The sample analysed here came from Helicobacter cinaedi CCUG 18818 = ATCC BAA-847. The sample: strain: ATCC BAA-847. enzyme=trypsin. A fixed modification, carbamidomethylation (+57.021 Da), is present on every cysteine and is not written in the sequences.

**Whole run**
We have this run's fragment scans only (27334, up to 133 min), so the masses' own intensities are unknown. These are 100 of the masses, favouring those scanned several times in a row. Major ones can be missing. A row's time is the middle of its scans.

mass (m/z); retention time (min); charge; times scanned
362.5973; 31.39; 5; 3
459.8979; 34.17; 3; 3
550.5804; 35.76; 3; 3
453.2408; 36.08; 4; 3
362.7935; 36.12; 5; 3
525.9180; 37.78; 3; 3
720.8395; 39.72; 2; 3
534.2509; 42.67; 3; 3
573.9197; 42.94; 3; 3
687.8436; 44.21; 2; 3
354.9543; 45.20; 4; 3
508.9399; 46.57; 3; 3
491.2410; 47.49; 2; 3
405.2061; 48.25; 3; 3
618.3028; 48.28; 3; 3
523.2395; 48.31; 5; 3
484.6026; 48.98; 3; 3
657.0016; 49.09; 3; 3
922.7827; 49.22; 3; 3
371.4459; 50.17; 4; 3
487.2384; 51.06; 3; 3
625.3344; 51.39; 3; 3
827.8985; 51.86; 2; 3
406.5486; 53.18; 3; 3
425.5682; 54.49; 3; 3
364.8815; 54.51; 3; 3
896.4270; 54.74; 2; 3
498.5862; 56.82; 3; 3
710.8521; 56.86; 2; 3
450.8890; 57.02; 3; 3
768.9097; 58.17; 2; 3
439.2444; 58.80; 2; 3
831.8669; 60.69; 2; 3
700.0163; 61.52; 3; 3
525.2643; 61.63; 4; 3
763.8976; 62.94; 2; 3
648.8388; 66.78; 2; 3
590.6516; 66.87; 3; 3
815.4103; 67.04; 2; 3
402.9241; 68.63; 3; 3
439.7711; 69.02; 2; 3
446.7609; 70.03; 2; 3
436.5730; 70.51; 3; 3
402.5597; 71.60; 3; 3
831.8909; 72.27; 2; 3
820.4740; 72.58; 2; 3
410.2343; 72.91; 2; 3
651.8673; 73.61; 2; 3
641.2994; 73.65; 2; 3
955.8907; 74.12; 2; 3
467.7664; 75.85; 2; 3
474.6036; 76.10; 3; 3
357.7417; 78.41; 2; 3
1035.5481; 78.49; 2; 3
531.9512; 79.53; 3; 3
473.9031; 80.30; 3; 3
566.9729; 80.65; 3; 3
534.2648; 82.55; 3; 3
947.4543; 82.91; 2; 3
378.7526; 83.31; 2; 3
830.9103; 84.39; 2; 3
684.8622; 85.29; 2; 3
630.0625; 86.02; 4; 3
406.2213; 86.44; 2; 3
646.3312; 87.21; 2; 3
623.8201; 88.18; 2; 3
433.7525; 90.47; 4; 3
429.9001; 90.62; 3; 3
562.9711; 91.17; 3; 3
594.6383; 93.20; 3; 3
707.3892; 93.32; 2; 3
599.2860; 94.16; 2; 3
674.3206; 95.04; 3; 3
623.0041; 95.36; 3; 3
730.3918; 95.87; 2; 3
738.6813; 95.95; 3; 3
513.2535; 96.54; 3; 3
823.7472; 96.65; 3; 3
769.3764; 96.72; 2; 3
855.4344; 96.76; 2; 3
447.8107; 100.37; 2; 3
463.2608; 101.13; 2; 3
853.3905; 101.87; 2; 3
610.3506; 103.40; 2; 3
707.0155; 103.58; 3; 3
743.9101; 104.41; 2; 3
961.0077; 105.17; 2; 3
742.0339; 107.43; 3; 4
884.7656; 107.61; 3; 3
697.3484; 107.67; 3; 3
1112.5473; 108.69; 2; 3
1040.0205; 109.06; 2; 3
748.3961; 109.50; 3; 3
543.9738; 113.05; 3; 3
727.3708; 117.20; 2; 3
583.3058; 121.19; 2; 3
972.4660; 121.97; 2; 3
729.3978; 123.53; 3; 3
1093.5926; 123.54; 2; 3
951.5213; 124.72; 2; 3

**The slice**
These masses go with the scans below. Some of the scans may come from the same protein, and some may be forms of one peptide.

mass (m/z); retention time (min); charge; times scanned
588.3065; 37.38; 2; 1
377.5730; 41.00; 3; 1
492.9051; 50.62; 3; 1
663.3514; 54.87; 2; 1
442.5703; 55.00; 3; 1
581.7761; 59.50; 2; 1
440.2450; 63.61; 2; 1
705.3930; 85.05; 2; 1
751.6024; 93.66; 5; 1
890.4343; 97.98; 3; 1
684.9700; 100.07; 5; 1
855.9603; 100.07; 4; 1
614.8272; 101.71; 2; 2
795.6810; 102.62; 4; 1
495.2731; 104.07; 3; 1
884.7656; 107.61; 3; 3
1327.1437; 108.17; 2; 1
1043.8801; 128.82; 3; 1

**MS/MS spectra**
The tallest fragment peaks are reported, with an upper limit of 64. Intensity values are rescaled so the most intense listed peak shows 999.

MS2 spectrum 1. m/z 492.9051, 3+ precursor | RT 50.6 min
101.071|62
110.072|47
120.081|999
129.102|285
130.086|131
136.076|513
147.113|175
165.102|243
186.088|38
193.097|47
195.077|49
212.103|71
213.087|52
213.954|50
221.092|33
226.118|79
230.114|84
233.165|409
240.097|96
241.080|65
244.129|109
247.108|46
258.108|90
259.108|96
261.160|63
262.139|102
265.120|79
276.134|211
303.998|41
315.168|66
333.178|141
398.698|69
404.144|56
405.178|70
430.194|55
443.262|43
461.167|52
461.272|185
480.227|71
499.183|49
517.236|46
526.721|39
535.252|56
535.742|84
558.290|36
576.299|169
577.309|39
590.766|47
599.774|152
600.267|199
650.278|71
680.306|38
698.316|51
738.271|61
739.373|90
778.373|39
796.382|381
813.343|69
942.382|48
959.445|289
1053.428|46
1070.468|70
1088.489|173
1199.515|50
Sequence: IFQEYGYDKADK (high)
Source protein: Molybdate ABC transporter, periplasmic molybdate-binding protein (modA, A0AAI8MMB2)
Peak assignments:
- 147.113: y1
- 262.139: y2
- 333.178: y3
- 461.272: y4
- 576.299: y5
- 796.382: y7
- 398.698: y7(2+)
- 959.445: y8
- 480.227: y8(2+)
- 1088.489: y9
- 261.160: b2
- 129.102: y1-18
- 130.086: y1-17
- 244.129: y2-18
- 315.168: y3-18
- 443.262: y4-18
- 558.290: y5-18
- 778.373: y7-18
- 1070.468: y9-18
- 535.742: y9-18(2+)
- 1199.515: y10-17
- 600.267: y10-17(2+)
- 599.774: b10-17(2+)
- 233.165: a2
- 193.097: internal YG-28
- 221.092: internal YG
- 230.114: internal QE-28
- 240.097: internal QE-18
- 258.108: internal QE
- 276.134: internal FQ
- 405.178: internal FQE
- 430.194: internal DKAD
- 499.183: internal YGYD
- 101.071: Imm-Q
- 120.081: Imm-F
- 136.076: Imm-Y

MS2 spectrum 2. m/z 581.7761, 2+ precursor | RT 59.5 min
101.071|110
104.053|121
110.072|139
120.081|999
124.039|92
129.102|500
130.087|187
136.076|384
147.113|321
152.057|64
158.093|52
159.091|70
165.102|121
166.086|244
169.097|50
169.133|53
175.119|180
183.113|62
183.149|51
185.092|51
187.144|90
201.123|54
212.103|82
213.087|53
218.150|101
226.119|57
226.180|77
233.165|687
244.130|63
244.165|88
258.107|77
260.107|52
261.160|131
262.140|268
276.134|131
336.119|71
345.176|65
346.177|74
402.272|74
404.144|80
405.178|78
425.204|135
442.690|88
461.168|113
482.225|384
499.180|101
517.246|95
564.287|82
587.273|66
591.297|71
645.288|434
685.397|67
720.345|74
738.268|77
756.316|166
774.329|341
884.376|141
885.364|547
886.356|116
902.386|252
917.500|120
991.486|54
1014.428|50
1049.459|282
Relative to scan 1, the neutral mass is about 314.16 Da lighter. Shared peaks include scan 1's b2, y1 and y2. Moved by the same mass: scan 1's y7 to 482.225 (y4 here), y8 to 645.288 (y5 here), y9 to 774.329 (y6 here).
Sequence: IFQEYGYDK (high)
Source protein: Molybdate ABC transporter, periplasmic molybdate-binding protein (modA, A0AAI8MMB2)
Peak assignments:
- 147.113: y1
- 262.140: y2
- 425.204: y3
- 482.225: y4
- 645.288: y5
- 774.329: y6
- 902.386: y7
- 1049.459: y8
- 261.160: b2
- 129.102: y1-18
- 130.087: y1-17
- 244.130: y2-18
- 756.316: y6-18
- 885.364: y7-17
- 442.690: y7-18(2+)
- 884.376: b7-17
- 233.165: a2
- 258.107: internal QE
- 276.134: internal FQ
- 336.119: internal GYD
- 405.178: internal FQE
- 499.180: internal YGYD
- 101.071: Imm-Q
- 120.081: Imm-F
- 136.076: Imm-Y

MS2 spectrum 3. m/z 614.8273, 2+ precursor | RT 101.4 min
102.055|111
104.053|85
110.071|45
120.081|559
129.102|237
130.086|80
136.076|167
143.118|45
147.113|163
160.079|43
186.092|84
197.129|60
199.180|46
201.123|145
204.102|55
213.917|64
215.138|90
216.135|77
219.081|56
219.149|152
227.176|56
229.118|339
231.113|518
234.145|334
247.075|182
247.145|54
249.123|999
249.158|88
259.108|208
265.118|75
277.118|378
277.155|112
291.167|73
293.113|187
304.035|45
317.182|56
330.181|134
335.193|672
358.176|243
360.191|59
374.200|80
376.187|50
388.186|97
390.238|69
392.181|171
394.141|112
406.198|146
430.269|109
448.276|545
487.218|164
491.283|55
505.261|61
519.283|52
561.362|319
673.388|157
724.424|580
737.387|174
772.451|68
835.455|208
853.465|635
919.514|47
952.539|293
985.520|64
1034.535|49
Sequence: EFVEYILTSK (high)
Source protein: Molybdate ABC transporter, periplasmic molybdate-binding protein (modA, A0AAI8MMB2)
Peak assignments:
- 147.113: y1
- 234.145: y2
- 335.193: y3
- 448.276: y4
- 561.362: y5
- 724.424: y6
- 853.465: y7
- 952.539: y8
- 277.118: b2
- 376.187: b3
- 129.102: y1-18
- 130.086: y1-17
- 216.135: y2-18
- 317.182: y3-18
- 430.269: y4-18
- 835.455: y7-18
- 259.108: b2-18
- 358.176: b3-18
- 487.218: b4-18
- 102.055: a1
- 249.123: a2
- 197.129: internal LT-18
- 199.180: internal IL-28
- 201.123: internal VE-28
- 215.138: internal LT
- 219.149: internal FV-28
- 227.176: internal IL
- 229.118: internal VE
- 247.145: internal FV
- 249.158: internal YI-28
- 265.118: internal EY-28
- 277.155: internal YI
- 293.113: internal EY
- 388.186: internal EYI-18
- 390.238: internal YIL
- 392.181: internal VEY
- 406.198: internal EYI
- 491.283: internal YILT
- 519.283: internal EYIL
- 120.081: Imm-F
- 136.076: Imm-Y

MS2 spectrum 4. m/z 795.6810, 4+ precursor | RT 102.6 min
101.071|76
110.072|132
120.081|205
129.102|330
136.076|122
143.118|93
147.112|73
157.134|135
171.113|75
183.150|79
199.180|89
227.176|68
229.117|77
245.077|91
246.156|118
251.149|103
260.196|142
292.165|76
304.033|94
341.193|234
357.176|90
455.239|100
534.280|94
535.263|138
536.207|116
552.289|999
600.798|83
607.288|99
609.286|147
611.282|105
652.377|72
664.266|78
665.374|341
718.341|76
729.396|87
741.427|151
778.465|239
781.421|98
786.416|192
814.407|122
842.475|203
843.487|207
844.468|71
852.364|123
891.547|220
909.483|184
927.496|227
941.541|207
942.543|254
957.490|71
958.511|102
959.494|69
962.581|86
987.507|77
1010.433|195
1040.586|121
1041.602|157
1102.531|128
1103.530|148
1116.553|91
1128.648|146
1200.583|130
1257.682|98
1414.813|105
Sequence: TPHLTYTLIDESTYKPINQALIIPNHGK at M+2 (fairly high)
Source protein: Molybdate ABC transporter, periplasmic molybdate-binding protein (modA, A0AAI8MMB2)
Peak assignments:
- 147.112: y1
- 341.193: y3
- 455.239: y4
- 552.289: y5
- 665.374: y6
- 778.465: y7
- 891.547: y8
- 962.581: y9
- 1414.813: y13
- 814.407: b7
- 927.496: b8
- 1040.586: b9
- 987.507: b17(2+)
- 129.102: y1-18
- 535.263: y5-17
- 909.483: b8-18
- 171.113: a2
- 786.416: a7
- 101.071: Imm-Q
- 110.072: Imm-H
- 136.076: Imm-Y

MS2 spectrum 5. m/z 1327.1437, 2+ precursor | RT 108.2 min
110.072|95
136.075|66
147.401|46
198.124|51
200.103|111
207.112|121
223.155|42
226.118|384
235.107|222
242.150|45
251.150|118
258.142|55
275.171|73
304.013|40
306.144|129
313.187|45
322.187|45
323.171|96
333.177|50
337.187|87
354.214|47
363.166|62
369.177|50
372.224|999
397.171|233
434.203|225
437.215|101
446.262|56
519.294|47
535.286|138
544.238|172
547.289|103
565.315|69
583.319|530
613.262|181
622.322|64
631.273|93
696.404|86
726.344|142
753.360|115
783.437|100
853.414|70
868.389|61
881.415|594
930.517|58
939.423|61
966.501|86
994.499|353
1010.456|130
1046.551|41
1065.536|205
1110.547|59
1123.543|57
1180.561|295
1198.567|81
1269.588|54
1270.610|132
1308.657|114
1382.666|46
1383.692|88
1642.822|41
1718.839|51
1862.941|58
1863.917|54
Sequence: AYAQIQN[Deamidated]GSPTHLFIAADMSYPQK at M+1 (medium) / AYAQIQ[Deamidated]NGSPTHLFIAADMSYPQK at M+1 (very low)
Source protein: Molybdate ABC transporter, periplasmic molybdate-binding protein (modA, A0AAI8MMB2)
Peak assignments (best match):
- 275.171: y2
- 372.224: y3
- 535.286: y4
- 622.322: y5
- 753.360: y6
- 868.389: y7
- 939.423: y8
- 1010.456: y9
- 1123.543: y10
- 1270.610: y11
- 1383.692: y12
- 1718.839: y15
- 235.107: b2
- 306.144: b3
- 434.203: b4
- 547.289: b5
- 1269.588: b12
- 1382.666: b13
- 1642.822: b15
- 258.142: y2-17
- 354.214: y3-18
- 1180.561: b22-18(2+)
- 207.112: a2
- 519.294: a5
- 198.124: internal PQ-28
- 200.103: internal AQ
- 223.155: internal HL-28
- 226.118: internal PQ
- 242.150: internal QI
- 251.150: internal HL
- 313.187: internal AQI
- 363.166: internal YAQ
- 110.072: Imm-H
- 136.075: Imm-Y

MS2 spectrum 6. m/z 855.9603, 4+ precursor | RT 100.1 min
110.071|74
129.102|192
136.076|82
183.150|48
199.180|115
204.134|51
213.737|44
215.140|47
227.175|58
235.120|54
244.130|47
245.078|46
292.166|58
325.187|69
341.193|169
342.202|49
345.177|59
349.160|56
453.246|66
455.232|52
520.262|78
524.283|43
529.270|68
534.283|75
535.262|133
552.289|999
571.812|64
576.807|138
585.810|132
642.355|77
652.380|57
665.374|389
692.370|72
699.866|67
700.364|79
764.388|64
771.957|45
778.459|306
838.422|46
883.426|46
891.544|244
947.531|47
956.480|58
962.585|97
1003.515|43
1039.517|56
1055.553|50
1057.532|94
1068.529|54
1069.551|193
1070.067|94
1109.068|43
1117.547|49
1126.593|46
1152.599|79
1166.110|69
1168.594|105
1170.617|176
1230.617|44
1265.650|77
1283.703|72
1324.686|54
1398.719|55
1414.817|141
Sequence: DKTPHLTYTLIDESTYKPINQALIIPNHGK (high)
Source protein: Molybdate ABC transporter, periplasmic molybdate-binding protein (modA, A0AAI8MMB2)
Peak assignments:
- 204.134: y2
- 341.193: y3
- 455.232: y4
- 552.289: y5
- 665.374: y6
- 778.459: y7
- 891.544: y8
- 962.585: y9
- 1414.817: y13
- 771.957: y14(2+)
- 947.531: y17(2+)
- 1069.551: y19(2+)
- 244.130: b2
- 345.177: b3
- 692.370: b6
- 956.480: b8
- 1057.532: b9
- 529.270: b9(2+)
- 1170.617: b10
- 585.810: b10(2+)
- 1283.703: b11
- 642.355: b11(2+)
- 1398.719: b12
- 699.866: b12(2+)
- 764.388: b13(2+)
- 1109.068: b19(2+)
- 1166.110: b20(2+)
- 1265.650: b22(2+)
- 129.102: y1-18
- 535.262: y5-17
- 1039.517: b9-18
- 520.262: b9-18(2+)
- 1152.599: b10-18
- 576.807: b10-18(2+)
- 199.180: internal LI-28
- 215.140: internal LT
- 227.175: internal LI
- 235.120: internal PH
- 245.078: internal DE
- 292.166: internal YK
- 325.187: internal PIN
- 342.202: internal LID
- 349.160: internal PNH
- 453.246: internal PINQ
- 524.283: internal PINQA
- 110.071: Imm-H
- 136.076: Imm-Y
- 700.364: b12(2+) iso1

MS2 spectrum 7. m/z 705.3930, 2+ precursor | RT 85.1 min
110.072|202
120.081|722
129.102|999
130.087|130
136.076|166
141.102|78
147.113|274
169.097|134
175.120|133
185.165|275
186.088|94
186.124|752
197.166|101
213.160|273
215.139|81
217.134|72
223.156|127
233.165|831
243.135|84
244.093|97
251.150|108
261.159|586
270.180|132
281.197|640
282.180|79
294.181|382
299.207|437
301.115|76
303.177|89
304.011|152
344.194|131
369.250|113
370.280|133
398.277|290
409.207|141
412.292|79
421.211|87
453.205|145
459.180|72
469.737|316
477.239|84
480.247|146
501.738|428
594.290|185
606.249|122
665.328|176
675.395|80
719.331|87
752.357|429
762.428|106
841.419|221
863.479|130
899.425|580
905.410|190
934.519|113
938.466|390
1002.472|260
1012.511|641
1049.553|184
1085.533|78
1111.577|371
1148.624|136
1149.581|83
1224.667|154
Sequence: GKLVLFSANADFK (high)
Source protein: Molybdate ABC transporter, periplasmic molybdate-binding protein (modA, A0AAI8MMB2)
Peak assignments:
- 147.113: y1
- 294.181: y2
- 409.207: y3
- 480.247: y4
- 594.290: y5
- 665.328: y6
- 752.357: y7
- 899.425: y8
- 1012.511: y9
- 1111.577: y10
- 1224.667: y11
- 186.124: b2
- 299.207: b3
- 398.277: b4
- 129.102: y1-18
- 130.087: y1-17
- 169.097: b2-17
- 281.197: b3-18
- 282.180: b3-17
- 370.280: a4
- 185.165: internal LV-28
- 186.088: internal AN
- 213.160: internal LV
- 233.165: internal LF-28
- 261.159: internal LF
- 301.115: internal NAD
- 120.081: Imm-F

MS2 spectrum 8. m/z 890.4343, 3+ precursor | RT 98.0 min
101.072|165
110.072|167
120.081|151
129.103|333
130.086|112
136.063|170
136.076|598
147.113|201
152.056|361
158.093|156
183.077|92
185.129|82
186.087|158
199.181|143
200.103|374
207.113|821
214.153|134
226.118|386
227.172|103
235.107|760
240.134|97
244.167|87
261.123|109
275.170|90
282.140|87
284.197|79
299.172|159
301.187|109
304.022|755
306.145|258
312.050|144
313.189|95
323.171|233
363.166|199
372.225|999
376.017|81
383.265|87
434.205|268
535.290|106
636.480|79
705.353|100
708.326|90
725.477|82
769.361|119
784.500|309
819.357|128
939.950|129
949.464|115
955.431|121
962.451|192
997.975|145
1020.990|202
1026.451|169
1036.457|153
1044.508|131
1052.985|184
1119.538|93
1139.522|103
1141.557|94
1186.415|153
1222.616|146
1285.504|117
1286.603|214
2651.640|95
Sequence: AYAQIQNGSPTHLFIAADM[Oxidation]SYPQK at M+2 (low) / AYAQIQN[Deamidated]GSPTHLFIAADM[Oxidation]SYPQK at M+1 (very low)
Source protein: Molybdate ABC transporter, periplasmic molybdate-binding protein (modA, A0AAI8MMB2)
Peak assignments (best match):
- 147.113: y1
- 275.170: y2
- 372.225: y3
- 535.290: y4
- 769.361: y6
- 955.431: y8
- 1026.451: y9
- 1139.522: y10
- 1286.603: y11
- 939.950: y17(2+)
- 235.107: b2
- 306.145: b3
- 434.205: b4
- 129.103: y1-18
- 130.086: y1-17
- 705.353: y6-64
- 1222.616: y11-64
- 207.113: a2
- 185.129: internal IA
- 200.103: internal AQ
- 226.118: internal PQ
- 261.123: internal YP
- 313.189: internal AQI
- 363.166: internal YAQ
- 101.072: Imm-Q
- 110.072: Imm-H
- 120.081: Imm-F
- 136.076: Imm-Y

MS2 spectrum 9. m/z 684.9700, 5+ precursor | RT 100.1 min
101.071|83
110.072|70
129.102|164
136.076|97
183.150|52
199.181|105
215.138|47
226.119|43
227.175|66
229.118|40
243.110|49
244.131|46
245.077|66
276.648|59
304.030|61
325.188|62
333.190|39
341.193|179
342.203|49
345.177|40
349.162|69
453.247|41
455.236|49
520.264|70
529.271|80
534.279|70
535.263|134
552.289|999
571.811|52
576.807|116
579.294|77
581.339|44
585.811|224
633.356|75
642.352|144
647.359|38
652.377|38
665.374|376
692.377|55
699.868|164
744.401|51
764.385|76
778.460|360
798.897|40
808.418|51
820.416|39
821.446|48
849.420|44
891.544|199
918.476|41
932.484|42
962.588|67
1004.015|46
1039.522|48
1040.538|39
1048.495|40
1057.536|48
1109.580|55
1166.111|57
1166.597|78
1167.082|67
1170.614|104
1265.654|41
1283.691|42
The same neutral mass as scan 6, at another charge and at about the same time. The peaks in common include that scan's b22(2+), y3, y4, y5, y6, y7, y8 and y9.
Sequence: DKTPHLTYTLIDESTYKPINQALIIPNHGK (high)
Source protein: Molybdate ABC transporter, periplasmic molybdate-binding protein (modA, A0AAI8MMB2)
Peak assignments:
- 341.193: y3
- 455.236: y4
- 552.289: y5
- 276.648: y5(2+)
- 665.374: y6
- 333.190: y6(2+)
- 778.460: y7
- 891.544: y8
- 962.588: y9
- 244.131: b2
- 345.177: b3
- 579.294: b5
- 692.377: b6
- 1057.536: b9
- 529.271: b9(2+)
- 1170.614: b10
- 585.811: b10(2+)
- 1283.691: b11
- 642.352: b11(2+)
- 699.868: b12(2+)
- 764.385: b13(2+)
- 1004.015: b17(2+)
- 1166.111: b20(2+)
- 820.416: b21(3+)
- 1265.654: b22(2+)
- 129.102: y1-18
- 535.263: y5-17
- 226.119: b2-18
- 1039.522: b9-18
- 520.264: b9-18(2+)
- 576.807: b10-18(2+)
- 633.356: b11-18(2+)
- 798.897: b14-18(2+)
- 849.420: b15-18(2+)
- 199.181: internal LI-28
- 215.138: internal LT
- 227.175: internal LI
- 229.118: internal ID
- 243.110: internal NQ
- 245.077: internal DE
- 325.188: internal PIN
- 342.203: internal LID
- 349.162: internal PNH
- 453.247: internal PINQ
- 101.071: Imm-Q
- 110.072: Imm-H
- 136.076: Imm-Y

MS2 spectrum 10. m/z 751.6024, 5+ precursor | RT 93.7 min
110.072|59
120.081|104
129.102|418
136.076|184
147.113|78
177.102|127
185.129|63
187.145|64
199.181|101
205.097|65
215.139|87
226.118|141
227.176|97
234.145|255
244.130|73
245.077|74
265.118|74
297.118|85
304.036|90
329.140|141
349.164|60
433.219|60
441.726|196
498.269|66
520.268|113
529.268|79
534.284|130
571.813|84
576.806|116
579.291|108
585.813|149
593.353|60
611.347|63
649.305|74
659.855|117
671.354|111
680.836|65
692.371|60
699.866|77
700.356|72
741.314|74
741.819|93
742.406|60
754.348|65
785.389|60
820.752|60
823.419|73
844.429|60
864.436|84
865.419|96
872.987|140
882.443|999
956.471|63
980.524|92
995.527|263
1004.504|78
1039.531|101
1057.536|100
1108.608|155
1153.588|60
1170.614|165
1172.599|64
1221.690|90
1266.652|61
Sequence: DKTPHLTYTLIDESTYKPINQALIIPNHGKDSK at M+3 (high)
Source protein: Molybdate ABC transporter, periplasmic molybdate-binding protein (modA, A0AAI8MMB2)
Peak assignments:
- 147.113: y1
- 234.145: y2
- 534.284: y5
- 671.354: y6
- 785.389: y7
- 882.443: y8
- 441.726: y8(2+)
- 995.527: y9
- 498.269: y9(2+)
- 1108.608: y10
- 1221.690: y11
- 611.347: y11(2+)
- 872.987: y16(2+)
- 823.419: y22(3+)
- 244.130: b2
- 579.291: b5
- 692.371: b6
- 956.471: b8
- 1057.536: b9
- 529.268: b9(2+)
- 1170.614: b10
- 585.813: b10(2+)
- 699.866: b12(2+)
- 129.102: y1-18
- 864.436: y8-18
- 865.419: y8-17
- 433.219: y8-17(2+)
- 226.118: b2-18
- 1039.531: b9-18
- 520.268: b9-18(2+)
- 1153.588: b10-17
- 576.806: b10-18(2+)
- 1266.652: b11-17
- 185.129: internal AL
- 187.145: internal LT-28
- 199.181: internal LI-28
- 215.139: internal LT
- 227.176: internal LI
- 245.077: internal DE
- 265.118: internal TY
- 349.164: internal PNH
- 649.305: internal PNHGKD
- 110.072: Imm-H
- 136.076: Imm-Y

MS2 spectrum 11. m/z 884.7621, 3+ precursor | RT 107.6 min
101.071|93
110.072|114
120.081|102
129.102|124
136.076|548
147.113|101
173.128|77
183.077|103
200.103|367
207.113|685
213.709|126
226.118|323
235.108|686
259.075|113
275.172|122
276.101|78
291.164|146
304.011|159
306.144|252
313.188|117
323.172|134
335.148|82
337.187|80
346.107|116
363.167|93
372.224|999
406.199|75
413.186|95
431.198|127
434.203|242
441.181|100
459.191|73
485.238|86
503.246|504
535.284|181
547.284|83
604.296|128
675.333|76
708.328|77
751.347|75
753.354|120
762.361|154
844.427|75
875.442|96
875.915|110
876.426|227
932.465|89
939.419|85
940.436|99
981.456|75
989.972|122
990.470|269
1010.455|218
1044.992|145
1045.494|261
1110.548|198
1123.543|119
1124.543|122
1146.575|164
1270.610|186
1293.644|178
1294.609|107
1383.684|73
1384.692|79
Sequence: AYAQIQN[Deamidated]GSPTHLFIAADMSYPQK (fairly high)
Source protein: Molybdate ABC transporter, periplasmic molybdate-binding protein (modA, A0AAI8MMB2)
Peak assignments:
- 147.113: y1
- 275.172: y2
- 372.224: y3
- 535.284: y4
- 753.354: y6
- 939.419: y8
- 1010.455: y9
- 1123.543: y10
- 1270.610: y11
- 1383.684: y12
- 235.108: b2
- 306.144: b3
- 434.203: b4
- 547.284: b5
- 675.333: b6
- 129.102: y1-18
- 1044.992: y19-17(2+)
- 207.113: a2
- 200.103: internal AQ
- 226.118: internal PQ
- 313.188: internal AQI
- 363.167: internal YAQ
- 485.238: internal QIQN[Deamidated]
- 101.071: Imm-Q
- 110.072: Imm-H
- 120.081: Imm-F
- 136.076: Imm-Y
- 1045.494: y19-17(2+) iso1
- 1124.543: y10 iso1
- 1384.692: y12 iso1

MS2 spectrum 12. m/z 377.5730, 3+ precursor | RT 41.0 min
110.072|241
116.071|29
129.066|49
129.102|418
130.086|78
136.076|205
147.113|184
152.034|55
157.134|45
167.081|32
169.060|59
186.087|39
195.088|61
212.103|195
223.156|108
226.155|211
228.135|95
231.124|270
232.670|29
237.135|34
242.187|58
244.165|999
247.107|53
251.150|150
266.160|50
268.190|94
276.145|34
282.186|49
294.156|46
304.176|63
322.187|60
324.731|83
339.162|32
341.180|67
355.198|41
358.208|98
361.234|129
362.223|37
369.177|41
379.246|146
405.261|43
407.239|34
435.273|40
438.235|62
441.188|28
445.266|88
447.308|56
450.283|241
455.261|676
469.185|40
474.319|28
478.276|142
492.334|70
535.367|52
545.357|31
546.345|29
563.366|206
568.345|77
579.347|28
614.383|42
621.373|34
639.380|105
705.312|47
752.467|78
Sequence: IKHIAIPNPK (high)
Source protein: Molybdate ABC transporter, periplasmic molybdate-binding protein (modA, A0AAI8MMB2)
Peak assignments:
- 147.113: y1
- 244.165: y2
- 358.208: y3
- 455.261: y4
- 228.135: y4(2+)
- 568.345: y5
- 639.380: y6
- 752.467: y7
- 445.266: y8(2+)
- 242.187: b2
- 379.246: b3
- 492.334: b4
- 563.366: b5
- 282.186: b5(2+)
- 129.102: y1-18
- 130.086: y1-17
- 226.155: y2-18
- 341.180: y3-17
- 438.235: y4-17
- 361.234: b3-18
- 362.223: b3-17
- 474.319: b4-18
- 545.357: b5-18
- 546.345: b5-17
- 435.273: b8-18(2+)
- 535.367: a5
- 212.103: internal PN
- 223.156: internal HI-28
- 251.150: internal HI
- 266.160: internal KH
- 322.187: internal HIA
- 450.283: internal KHIA
- 110.072: Imm-H

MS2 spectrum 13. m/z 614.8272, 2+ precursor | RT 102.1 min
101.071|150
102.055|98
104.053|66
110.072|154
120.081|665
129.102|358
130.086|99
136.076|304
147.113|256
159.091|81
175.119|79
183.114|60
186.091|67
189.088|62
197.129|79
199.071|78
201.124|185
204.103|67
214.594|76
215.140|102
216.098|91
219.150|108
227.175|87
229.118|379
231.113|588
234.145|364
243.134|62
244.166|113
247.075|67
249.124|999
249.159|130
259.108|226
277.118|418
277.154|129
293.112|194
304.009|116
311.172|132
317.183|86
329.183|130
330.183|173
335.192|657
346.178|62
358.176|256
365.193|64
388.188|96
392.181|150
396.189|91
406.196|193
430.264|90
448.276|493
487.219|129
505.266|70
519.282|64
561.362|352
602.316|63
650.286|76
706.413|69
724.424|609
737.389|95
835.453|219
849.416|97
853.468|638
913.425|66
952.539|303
Same precursor as scan 3. Recurring here: that scan's y1, y2, y3, y4, y5, y6, y7 and y8.
Sequence: EFVEYILTSK (high)
Source protein: Molybdate ABC transporter, periplasmic molybdate-binding protein (modA, A0AAI8MMB2)
Peak assignments:
- 147.113: y1
- 234.145: y2
- 335.192: y3
- 448.276: y4
- 561.362: y5
- 724.424: y6
- 853.468: y7
- 952.539: y8
- 277.118: b2
- 129.102: y1-18
- 130.086: y1-17
- 317.183: y3-18
- 430.264: y4-18
- 706.413: y6-18
- 835.453: y7-18
- 259.108: b2-18
- 358.176: b3-18
- 487.219: b4-18
- 650.286: b5-18
- 102.055: a1
- 249.124: a2
- 189.088: internal TS
- 197.129: internal LT-18
- 201.124: internal VE-28
- 215.140: internal LT
- 227.175: internal IL
- 229.118: internal VE
- 249.159: internal YI-28
- 277.154: internal YI
- 293.112: internal EY
- 388.188: internal EYI-18
- 392.181: internal VEY
- 406.196: internal EYI
- 505.266: internal VEYI
- 519.282: internal EYIL
- 120.081: Imm-F
- 136.076: Imm-Y

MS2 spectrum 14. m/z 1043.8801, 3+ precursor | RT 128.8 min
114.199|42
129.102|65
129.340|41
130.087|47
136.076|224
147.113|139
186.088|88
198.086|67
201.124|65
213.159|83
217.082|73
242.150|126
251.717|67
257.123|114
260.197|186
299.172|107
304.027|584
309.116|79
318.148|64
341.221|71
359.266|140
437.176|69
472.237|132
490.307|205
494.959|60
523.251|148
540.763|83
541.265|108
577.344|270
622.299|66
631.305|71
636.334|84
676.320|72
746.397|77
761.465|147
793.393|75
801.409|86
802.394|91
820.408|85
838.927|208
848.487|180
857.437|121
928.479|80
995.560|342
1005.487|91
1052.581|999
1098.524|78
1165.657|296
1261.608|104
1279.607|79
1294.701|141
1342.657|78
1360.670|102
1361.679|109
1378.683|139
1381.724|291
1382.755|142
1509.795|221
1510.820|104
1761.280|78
Sequence: LSVGDSIGQATSYVLQGASEIGFSALSMVIK at M+1 (high)
Source protein: Molybdate ABC transporter, periplasmic molybdate-binding protein (modA, A0AAI8MMB2)
Peak assignments:
- 147.113: y1
- 260.197: y2
- 359.266: y3
- 490.307: y4
- 577.344: y5
- 761.465: y7
- 848.487: y8
- 995.560: y9
- 1052.581: y10
- 1165.657: y11
- 1294.701: y12
- 1381.724: y13
- 1509.795: y15
- 201.124: b2
- 472.237: b5
- 857.437: b9
- 928.479: b10
- 1279.607: b13
- 1378.683: b14
- 129.102: y1-18
- 130.087: y1-17
- 746.397: y15-18(2+)
- 541.265: b6-18
- 1098.524: b12-18
- 1261.608: b13-18
- 1360.670: b14-18
- 1361.679: b14-17
- 186.088: internal GQ
- 213.159: internal VL
- 217.082: internal SE
- 242.150: internal LQ
- 257.123: internal GQA
- 299.172: internal IGQ
- 318.148: internal SMV
- 341.221: internal VLQ
- 136.076: Imm-Y

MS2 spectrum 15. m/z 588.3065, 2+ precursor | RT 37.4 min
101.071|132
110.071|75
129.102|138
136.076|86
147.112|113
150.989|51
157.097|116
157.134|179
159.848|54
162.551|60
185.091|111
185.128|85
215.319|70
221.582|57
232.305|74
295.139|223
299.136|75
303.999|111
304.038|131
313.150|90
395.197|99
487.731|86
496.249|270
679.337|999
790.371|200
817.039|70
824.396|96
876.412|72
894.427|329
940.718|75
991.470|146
Sequence: LAPSQPSNYAK (fairly high)
Source protein: Molybdate ABC transporter, periplasmic molybdate-binding protein (modA, A0AAI8MMB2)
Peak assignments:
- 147.112: y1
- 679.337: y6
- 894.427: y8
- 991.470: y9
- 185.128: b2
- 129.102: y1-18
- 790.371: y7-17
- 395.197: y7-18(2+)
- 876.412: y8-18
- 487.731: y9-17(2+)
- 157.134: a2
- 157.097: internal PS-28
- 185.091: internal PS
- 295.139: internal PSQ-18
- 299.136: internal PSN
- 313.150: internal PSQ
- 101.071: Imm-Q
- 136.076: Imm-Y

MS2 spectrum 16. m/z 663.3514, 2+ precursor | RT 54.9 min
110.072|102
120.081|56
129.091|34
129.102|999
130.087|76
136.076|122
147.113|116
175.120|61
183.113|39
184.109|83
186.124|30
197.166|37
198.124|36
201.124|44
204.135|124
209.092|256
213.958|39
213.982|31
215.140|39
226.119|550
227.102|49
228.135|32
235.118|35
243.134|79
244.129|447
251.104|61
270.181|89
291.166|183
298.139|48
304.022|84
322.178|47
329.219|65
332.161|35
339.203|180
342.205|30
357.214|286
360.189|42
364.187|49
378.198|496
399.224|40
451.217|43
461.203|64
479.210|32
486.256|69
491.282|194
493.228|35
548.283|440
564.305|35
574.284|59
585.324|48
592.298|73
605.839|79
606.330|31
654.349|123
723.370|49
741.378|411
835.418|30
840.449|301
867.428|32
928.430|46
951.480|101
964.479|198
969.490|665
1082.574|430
Sequence: DKIEVSYISSGK (high)
Source protein: Molybdate ABC transporter, periplasmic molybdate-binding protein (modA, A0AAI8MMB2)
Peak assignments:
- 147.113: y1
- 204.135: y2
- 291.166: y3
- 378.198: y4
- 491.282: y5
- 654.349: y6
- 741.378: y7
- 840.449: y8
- 969.490: y9
- 1082.574: y10
- 605.839: y11(2+)
- 244.129: b2
- 357.214: b3
- 486.256: b4
- 585.324: b5
- 835.418: b7
- 129.102: y1-18
- 130.087: y1-17
- 186.124: y2-18
- 360.189: y4-18
- 723.370: y7-18
- 951.480: y9-18
- 226.119: b2-18
- 227.102: b2-17
- 339.203: b3-18
- 329.219: a3
- 183.113: internal IS-18
- 201.124: internal IS
- 215.140: internal IE-28
- 243.134: internal IE
- 251.104: internal SY
- 342.205: internal IEV
- 364.187: internal SYI
- 451.217: internal SYIS
- 136.076: Imm-Y

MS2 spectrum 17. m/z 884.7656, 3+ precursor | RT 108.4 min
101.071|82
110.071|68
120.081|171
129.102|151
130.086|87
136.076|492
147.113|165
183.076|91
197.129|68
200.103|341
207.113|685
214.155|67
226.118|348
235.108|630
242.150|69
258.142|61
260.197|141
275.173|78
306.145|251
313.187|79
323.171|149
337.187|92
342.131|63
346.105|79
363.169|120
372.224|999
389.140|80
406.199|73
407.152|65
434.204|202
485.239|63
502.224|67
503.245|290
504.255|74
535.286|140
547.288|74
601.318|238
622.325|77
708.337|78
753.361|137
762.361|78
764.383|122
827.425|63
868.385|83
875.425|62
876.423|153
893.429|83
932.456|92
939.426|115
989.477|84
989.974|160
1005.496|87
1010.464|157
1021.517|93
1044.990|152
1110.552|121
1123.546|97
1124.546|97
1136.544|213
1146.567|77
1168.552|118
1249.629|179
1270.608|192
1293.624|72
The same precursor as scan 11. Recurring here: scan 11's y2, y3, y4, y6, y8, y9, y10 and y11.
Sequence: AYAQIQN[Deamidated]GSPTHLFIAADMSYPQK (fairly high)
Source protein: Molybdate ABC transporter, periplasmic molybdate-binding protein (modA, A0AAI8MMB2)
Peak assignments:
- 147.113: y1
- 275.173: y2
- 372.224: y3
- 535.286: y4
- 622.325: y5
- 753.361: y6
- 868.385: y7
- 939.426: y8
- 1010.464: y9
- 1123.546: y10
- 1270.608: y11
- 989.477: y18(2+)
- 235.108: b2
- 306.145: b3
- 434.204: b4
- 547.288: b5
- 129.102: y1-18
- 130.086: y1-17
- 258.142: y2-17
- 1044.990: y19-17(2+)
- 207.113: a2
- 200.103: internal AQ
- 214.155: internal QI-28
- 226.118: internal PQ
- 242.150: internal QI
- 313.187: internal AQI
- 363.169: internal YAQ
- 485.239: internal QIQN[Deamidated]
- 101.071: Imm-Q
- 110.071: Imm-H
- 120.081: Imm-F
- 136.076: Imm-Y
- 989.974: y18(2+) iso1
- 1124.546: y10 iso1

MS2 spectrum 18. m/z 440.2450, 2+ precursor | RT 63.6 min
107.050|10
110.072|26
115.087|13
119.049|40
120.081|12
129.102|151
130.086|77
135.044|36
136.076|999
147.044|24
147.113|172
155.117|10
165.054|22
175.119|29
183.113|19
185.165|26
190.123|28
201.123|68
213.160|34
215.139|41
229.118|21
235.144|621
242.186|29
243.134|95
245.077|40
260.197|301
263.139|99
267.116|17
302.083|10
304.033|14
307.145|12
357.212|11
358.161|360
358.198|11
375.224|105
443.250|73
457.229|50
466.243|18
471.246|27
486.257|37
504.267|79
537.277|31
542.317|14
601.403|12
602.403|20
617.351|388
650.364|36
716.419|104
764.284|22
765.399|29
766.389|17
Sequence: YVLEDIK (high)
Source protein: Molybdate ABC transporter, periplasmic molybdate-binding protein (modA, A0AAI8MMB2)
Peak assignments:
- 147.113: y1
- 260.197: y2
- 375.224: y3
- 504.267: y4
- 617.351: y5
- 716.419: y6
- 263.139: b2
- 129.102: y1-18
- 130.086: y1-17
- 242.186: y2-18
- 357.212: y3-18
- 358.198: y3-17
- 486.257: y4-18
- 235.144: a2
- 185.165: internal VL-28
- 201.123: internal DI-28
- 213.160: internal VL
- 215.139: internal LE-28
- 229.118: internal DI
- 243.134: internal LE
- 245.077: internal ED
- 358.161: internal LED
- 457.229: internal VLED
- 471.246: internal LEDI
- 136.076: Imm-Y

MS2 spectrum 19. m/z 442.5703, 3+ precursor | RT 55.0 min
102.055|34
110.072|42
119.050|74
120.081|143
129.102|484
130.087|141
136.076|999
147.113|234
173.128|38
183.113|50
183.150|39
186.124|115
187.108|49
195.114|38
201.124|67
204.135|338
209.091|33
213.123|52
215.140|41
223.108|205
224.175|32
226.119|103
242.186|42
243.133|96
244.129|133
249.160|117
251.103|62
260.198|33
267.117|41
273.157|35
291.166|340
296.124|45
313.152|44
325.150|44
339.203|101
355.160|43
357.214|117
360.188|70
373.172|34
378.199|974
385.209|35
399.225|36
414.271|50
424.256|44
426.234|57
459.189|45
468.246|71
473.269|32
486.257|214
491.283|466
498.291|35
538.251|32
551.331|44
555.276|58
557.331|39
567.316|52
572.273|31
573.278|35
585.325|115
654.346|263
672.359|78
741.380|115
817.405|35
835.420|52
Same neutral mass as scan 16, in a different charge state and at about the same time. The peaks in common include that scan's b7, y1, y2, y3, y4, y5, y6 and y7.
Sequence: DKIEVSYISSGK (high)
Source protein: Molybdate ABC transporter, periplasmic molybdate-binding protein (modA, A0AAI8MMB2)
Peak assignments:
- 147.113: y1
- 204.135: y2
- 291.166: y3
- 378.199: y4
- 491.283: y5
- 654.346: y6
- 741.380: y7
- 244.129: b2
- 357.214: b3
- 486.257: b4
- 585.325: b5
- 672.359: b6
- 835.420: b7
- 129.102: y1-18
- 130.087: y1-17
- 186.124: y2-18
- 187.108: y2-17
- 273.157: y3-18
- 360.188: y4-18
- 473.269: y5-18
- 226.119: b2-18
- 339.203: b3-18
- 468.246: b4-18
- 567.316: b5-18
- 817.405: b7-18
- 557.331: a5
- 173.128: internal IS-28
- 183.113: internal IS-18
- 201.124: internal IS
- 215.140: internal IE-28
- 223.108: internal SY-28
- 242.186: internal KI
- 243.133: internal IE
- 251.103: internal SY
- 102.055: Imm-E
- 136.076: Imm-Y

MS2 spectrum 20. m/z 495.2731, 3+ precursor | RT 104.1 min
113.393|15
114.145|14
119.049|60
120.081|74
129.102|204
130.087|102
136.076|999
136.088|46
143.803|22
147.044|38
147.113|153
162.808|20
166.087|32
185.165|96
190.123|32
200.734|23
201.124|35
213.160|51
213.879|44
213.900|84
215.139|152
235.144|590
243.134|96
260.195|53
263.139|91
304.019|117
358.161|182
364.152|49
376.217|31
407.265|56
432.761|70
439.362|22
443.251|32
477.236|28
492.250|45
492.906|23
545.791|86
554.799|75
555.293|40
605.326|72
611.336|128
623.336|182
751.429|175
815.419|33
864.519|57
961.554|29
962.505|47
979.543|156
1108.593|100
Compared with scan 18, this peptide measures about 604.32 Da heavier. Recurring here: scan 18's b2, y1 and y2. Shifted by that mass: scan 18's y3 to 979.543 (y8 here), y4 to 1108.593 (y9 here).
Sequence: YVLEDIKSEFLK (high)
Source protein: Molybdate ABC transporter, periplasmic molybdate-binding protein (modA, A0AAI8MMB2)
Peak assignments:
- 147.113: y1
- 260.195: y2
- 407.265: y3
- 623.336: y5
- 751.429: y6
- 864.519: y7
- 432.761: y7(2+)
- 979.543: y8
- 1108.593: y9
- 554.799: y9(2+)
- 611.336: y10(2+)
- 263.139: b2
- 376.217: b3
- 129.102: y1-18
- 130.087: y1-17
- 605.326: y5-18
- 961.554: y8-18
- 962.505: y8-17
- 545.791: y9-18(2+)
- 235.144: a2
- 185.165: internal VL-28
- 213.160: internal VL
- 215.139: internal LE-28
- 243.134: internal LE
- 358.161: internal LED
- 364.152: internal SEF
- 477.236: internal SEFL
- 120.081: Imm-F
- 136.076: Imm-Y

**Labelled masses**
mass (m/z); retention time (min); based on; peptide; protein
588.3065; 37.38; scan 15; LAPSQPSNYAK; modA
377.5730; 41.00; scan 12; IKHIAIPNPK; modA
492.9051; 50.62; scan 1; IFQEYGYDKADK; modA
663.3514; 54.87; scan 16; DKIEVSYISSGK; modA
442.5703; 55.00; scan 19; DKIEVSYISSGK; modA
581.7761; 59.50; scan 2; IFQEYGYDK; modA
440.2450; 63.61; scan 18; YVLEDIK; modA
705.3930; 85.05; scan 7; GKLVLFSANADFK; modA
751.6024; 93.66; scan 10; DKTPHLTYTLIDESTYKPINQALIIPNHGKDSK at M+3; modA
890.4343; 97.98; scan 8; AYAQIQNGSPTHLFIAADM[Oxidation]SYPQK at M+2 (uncertain); modA
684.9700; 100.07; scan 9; DKTPHLTYTLIDESTYKPINQALIIPNHGK; modA
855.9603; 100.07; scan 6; DKTPHLTYTLIDESTYKPINQALIIPNHGK; modA
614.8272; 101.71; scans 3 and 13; EFVEYILTSK; modA
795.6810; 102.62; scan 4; TPHLTYTLIDESTYKPINQALIIPNHGK at M+2; modA
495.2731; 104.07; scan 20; YVLEDIKSEFLK; modA
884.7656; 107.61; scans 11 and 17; AYAQIQN[Deamidated]GSPTHLFIAADMSYPQK; modA
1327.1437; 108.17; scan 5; AYAQIQN[Deamidated]GSPTHLFIAADMSYPQK at M+1 (uncertain); modA
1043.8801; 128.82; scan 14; LSVGDSIGQATSYVLQGASEIGFSALSMVIK at M+1; modA

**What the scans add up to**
- Scans 1, 2, 3, 4, 5, 6, 7, 8, 9, 10, 11, 12, 13, 14, 15, 16, 17, 18, 19 and 20: 14 peptides of Molybdate ABC transporter, periplasmic molybdate-binding protein (modA, A0AAI8MMB2). These scans cover residues 35-46, 51-86, 92-115, 127-136, 161-224, 228-237 and 242-253 of its 253 residues.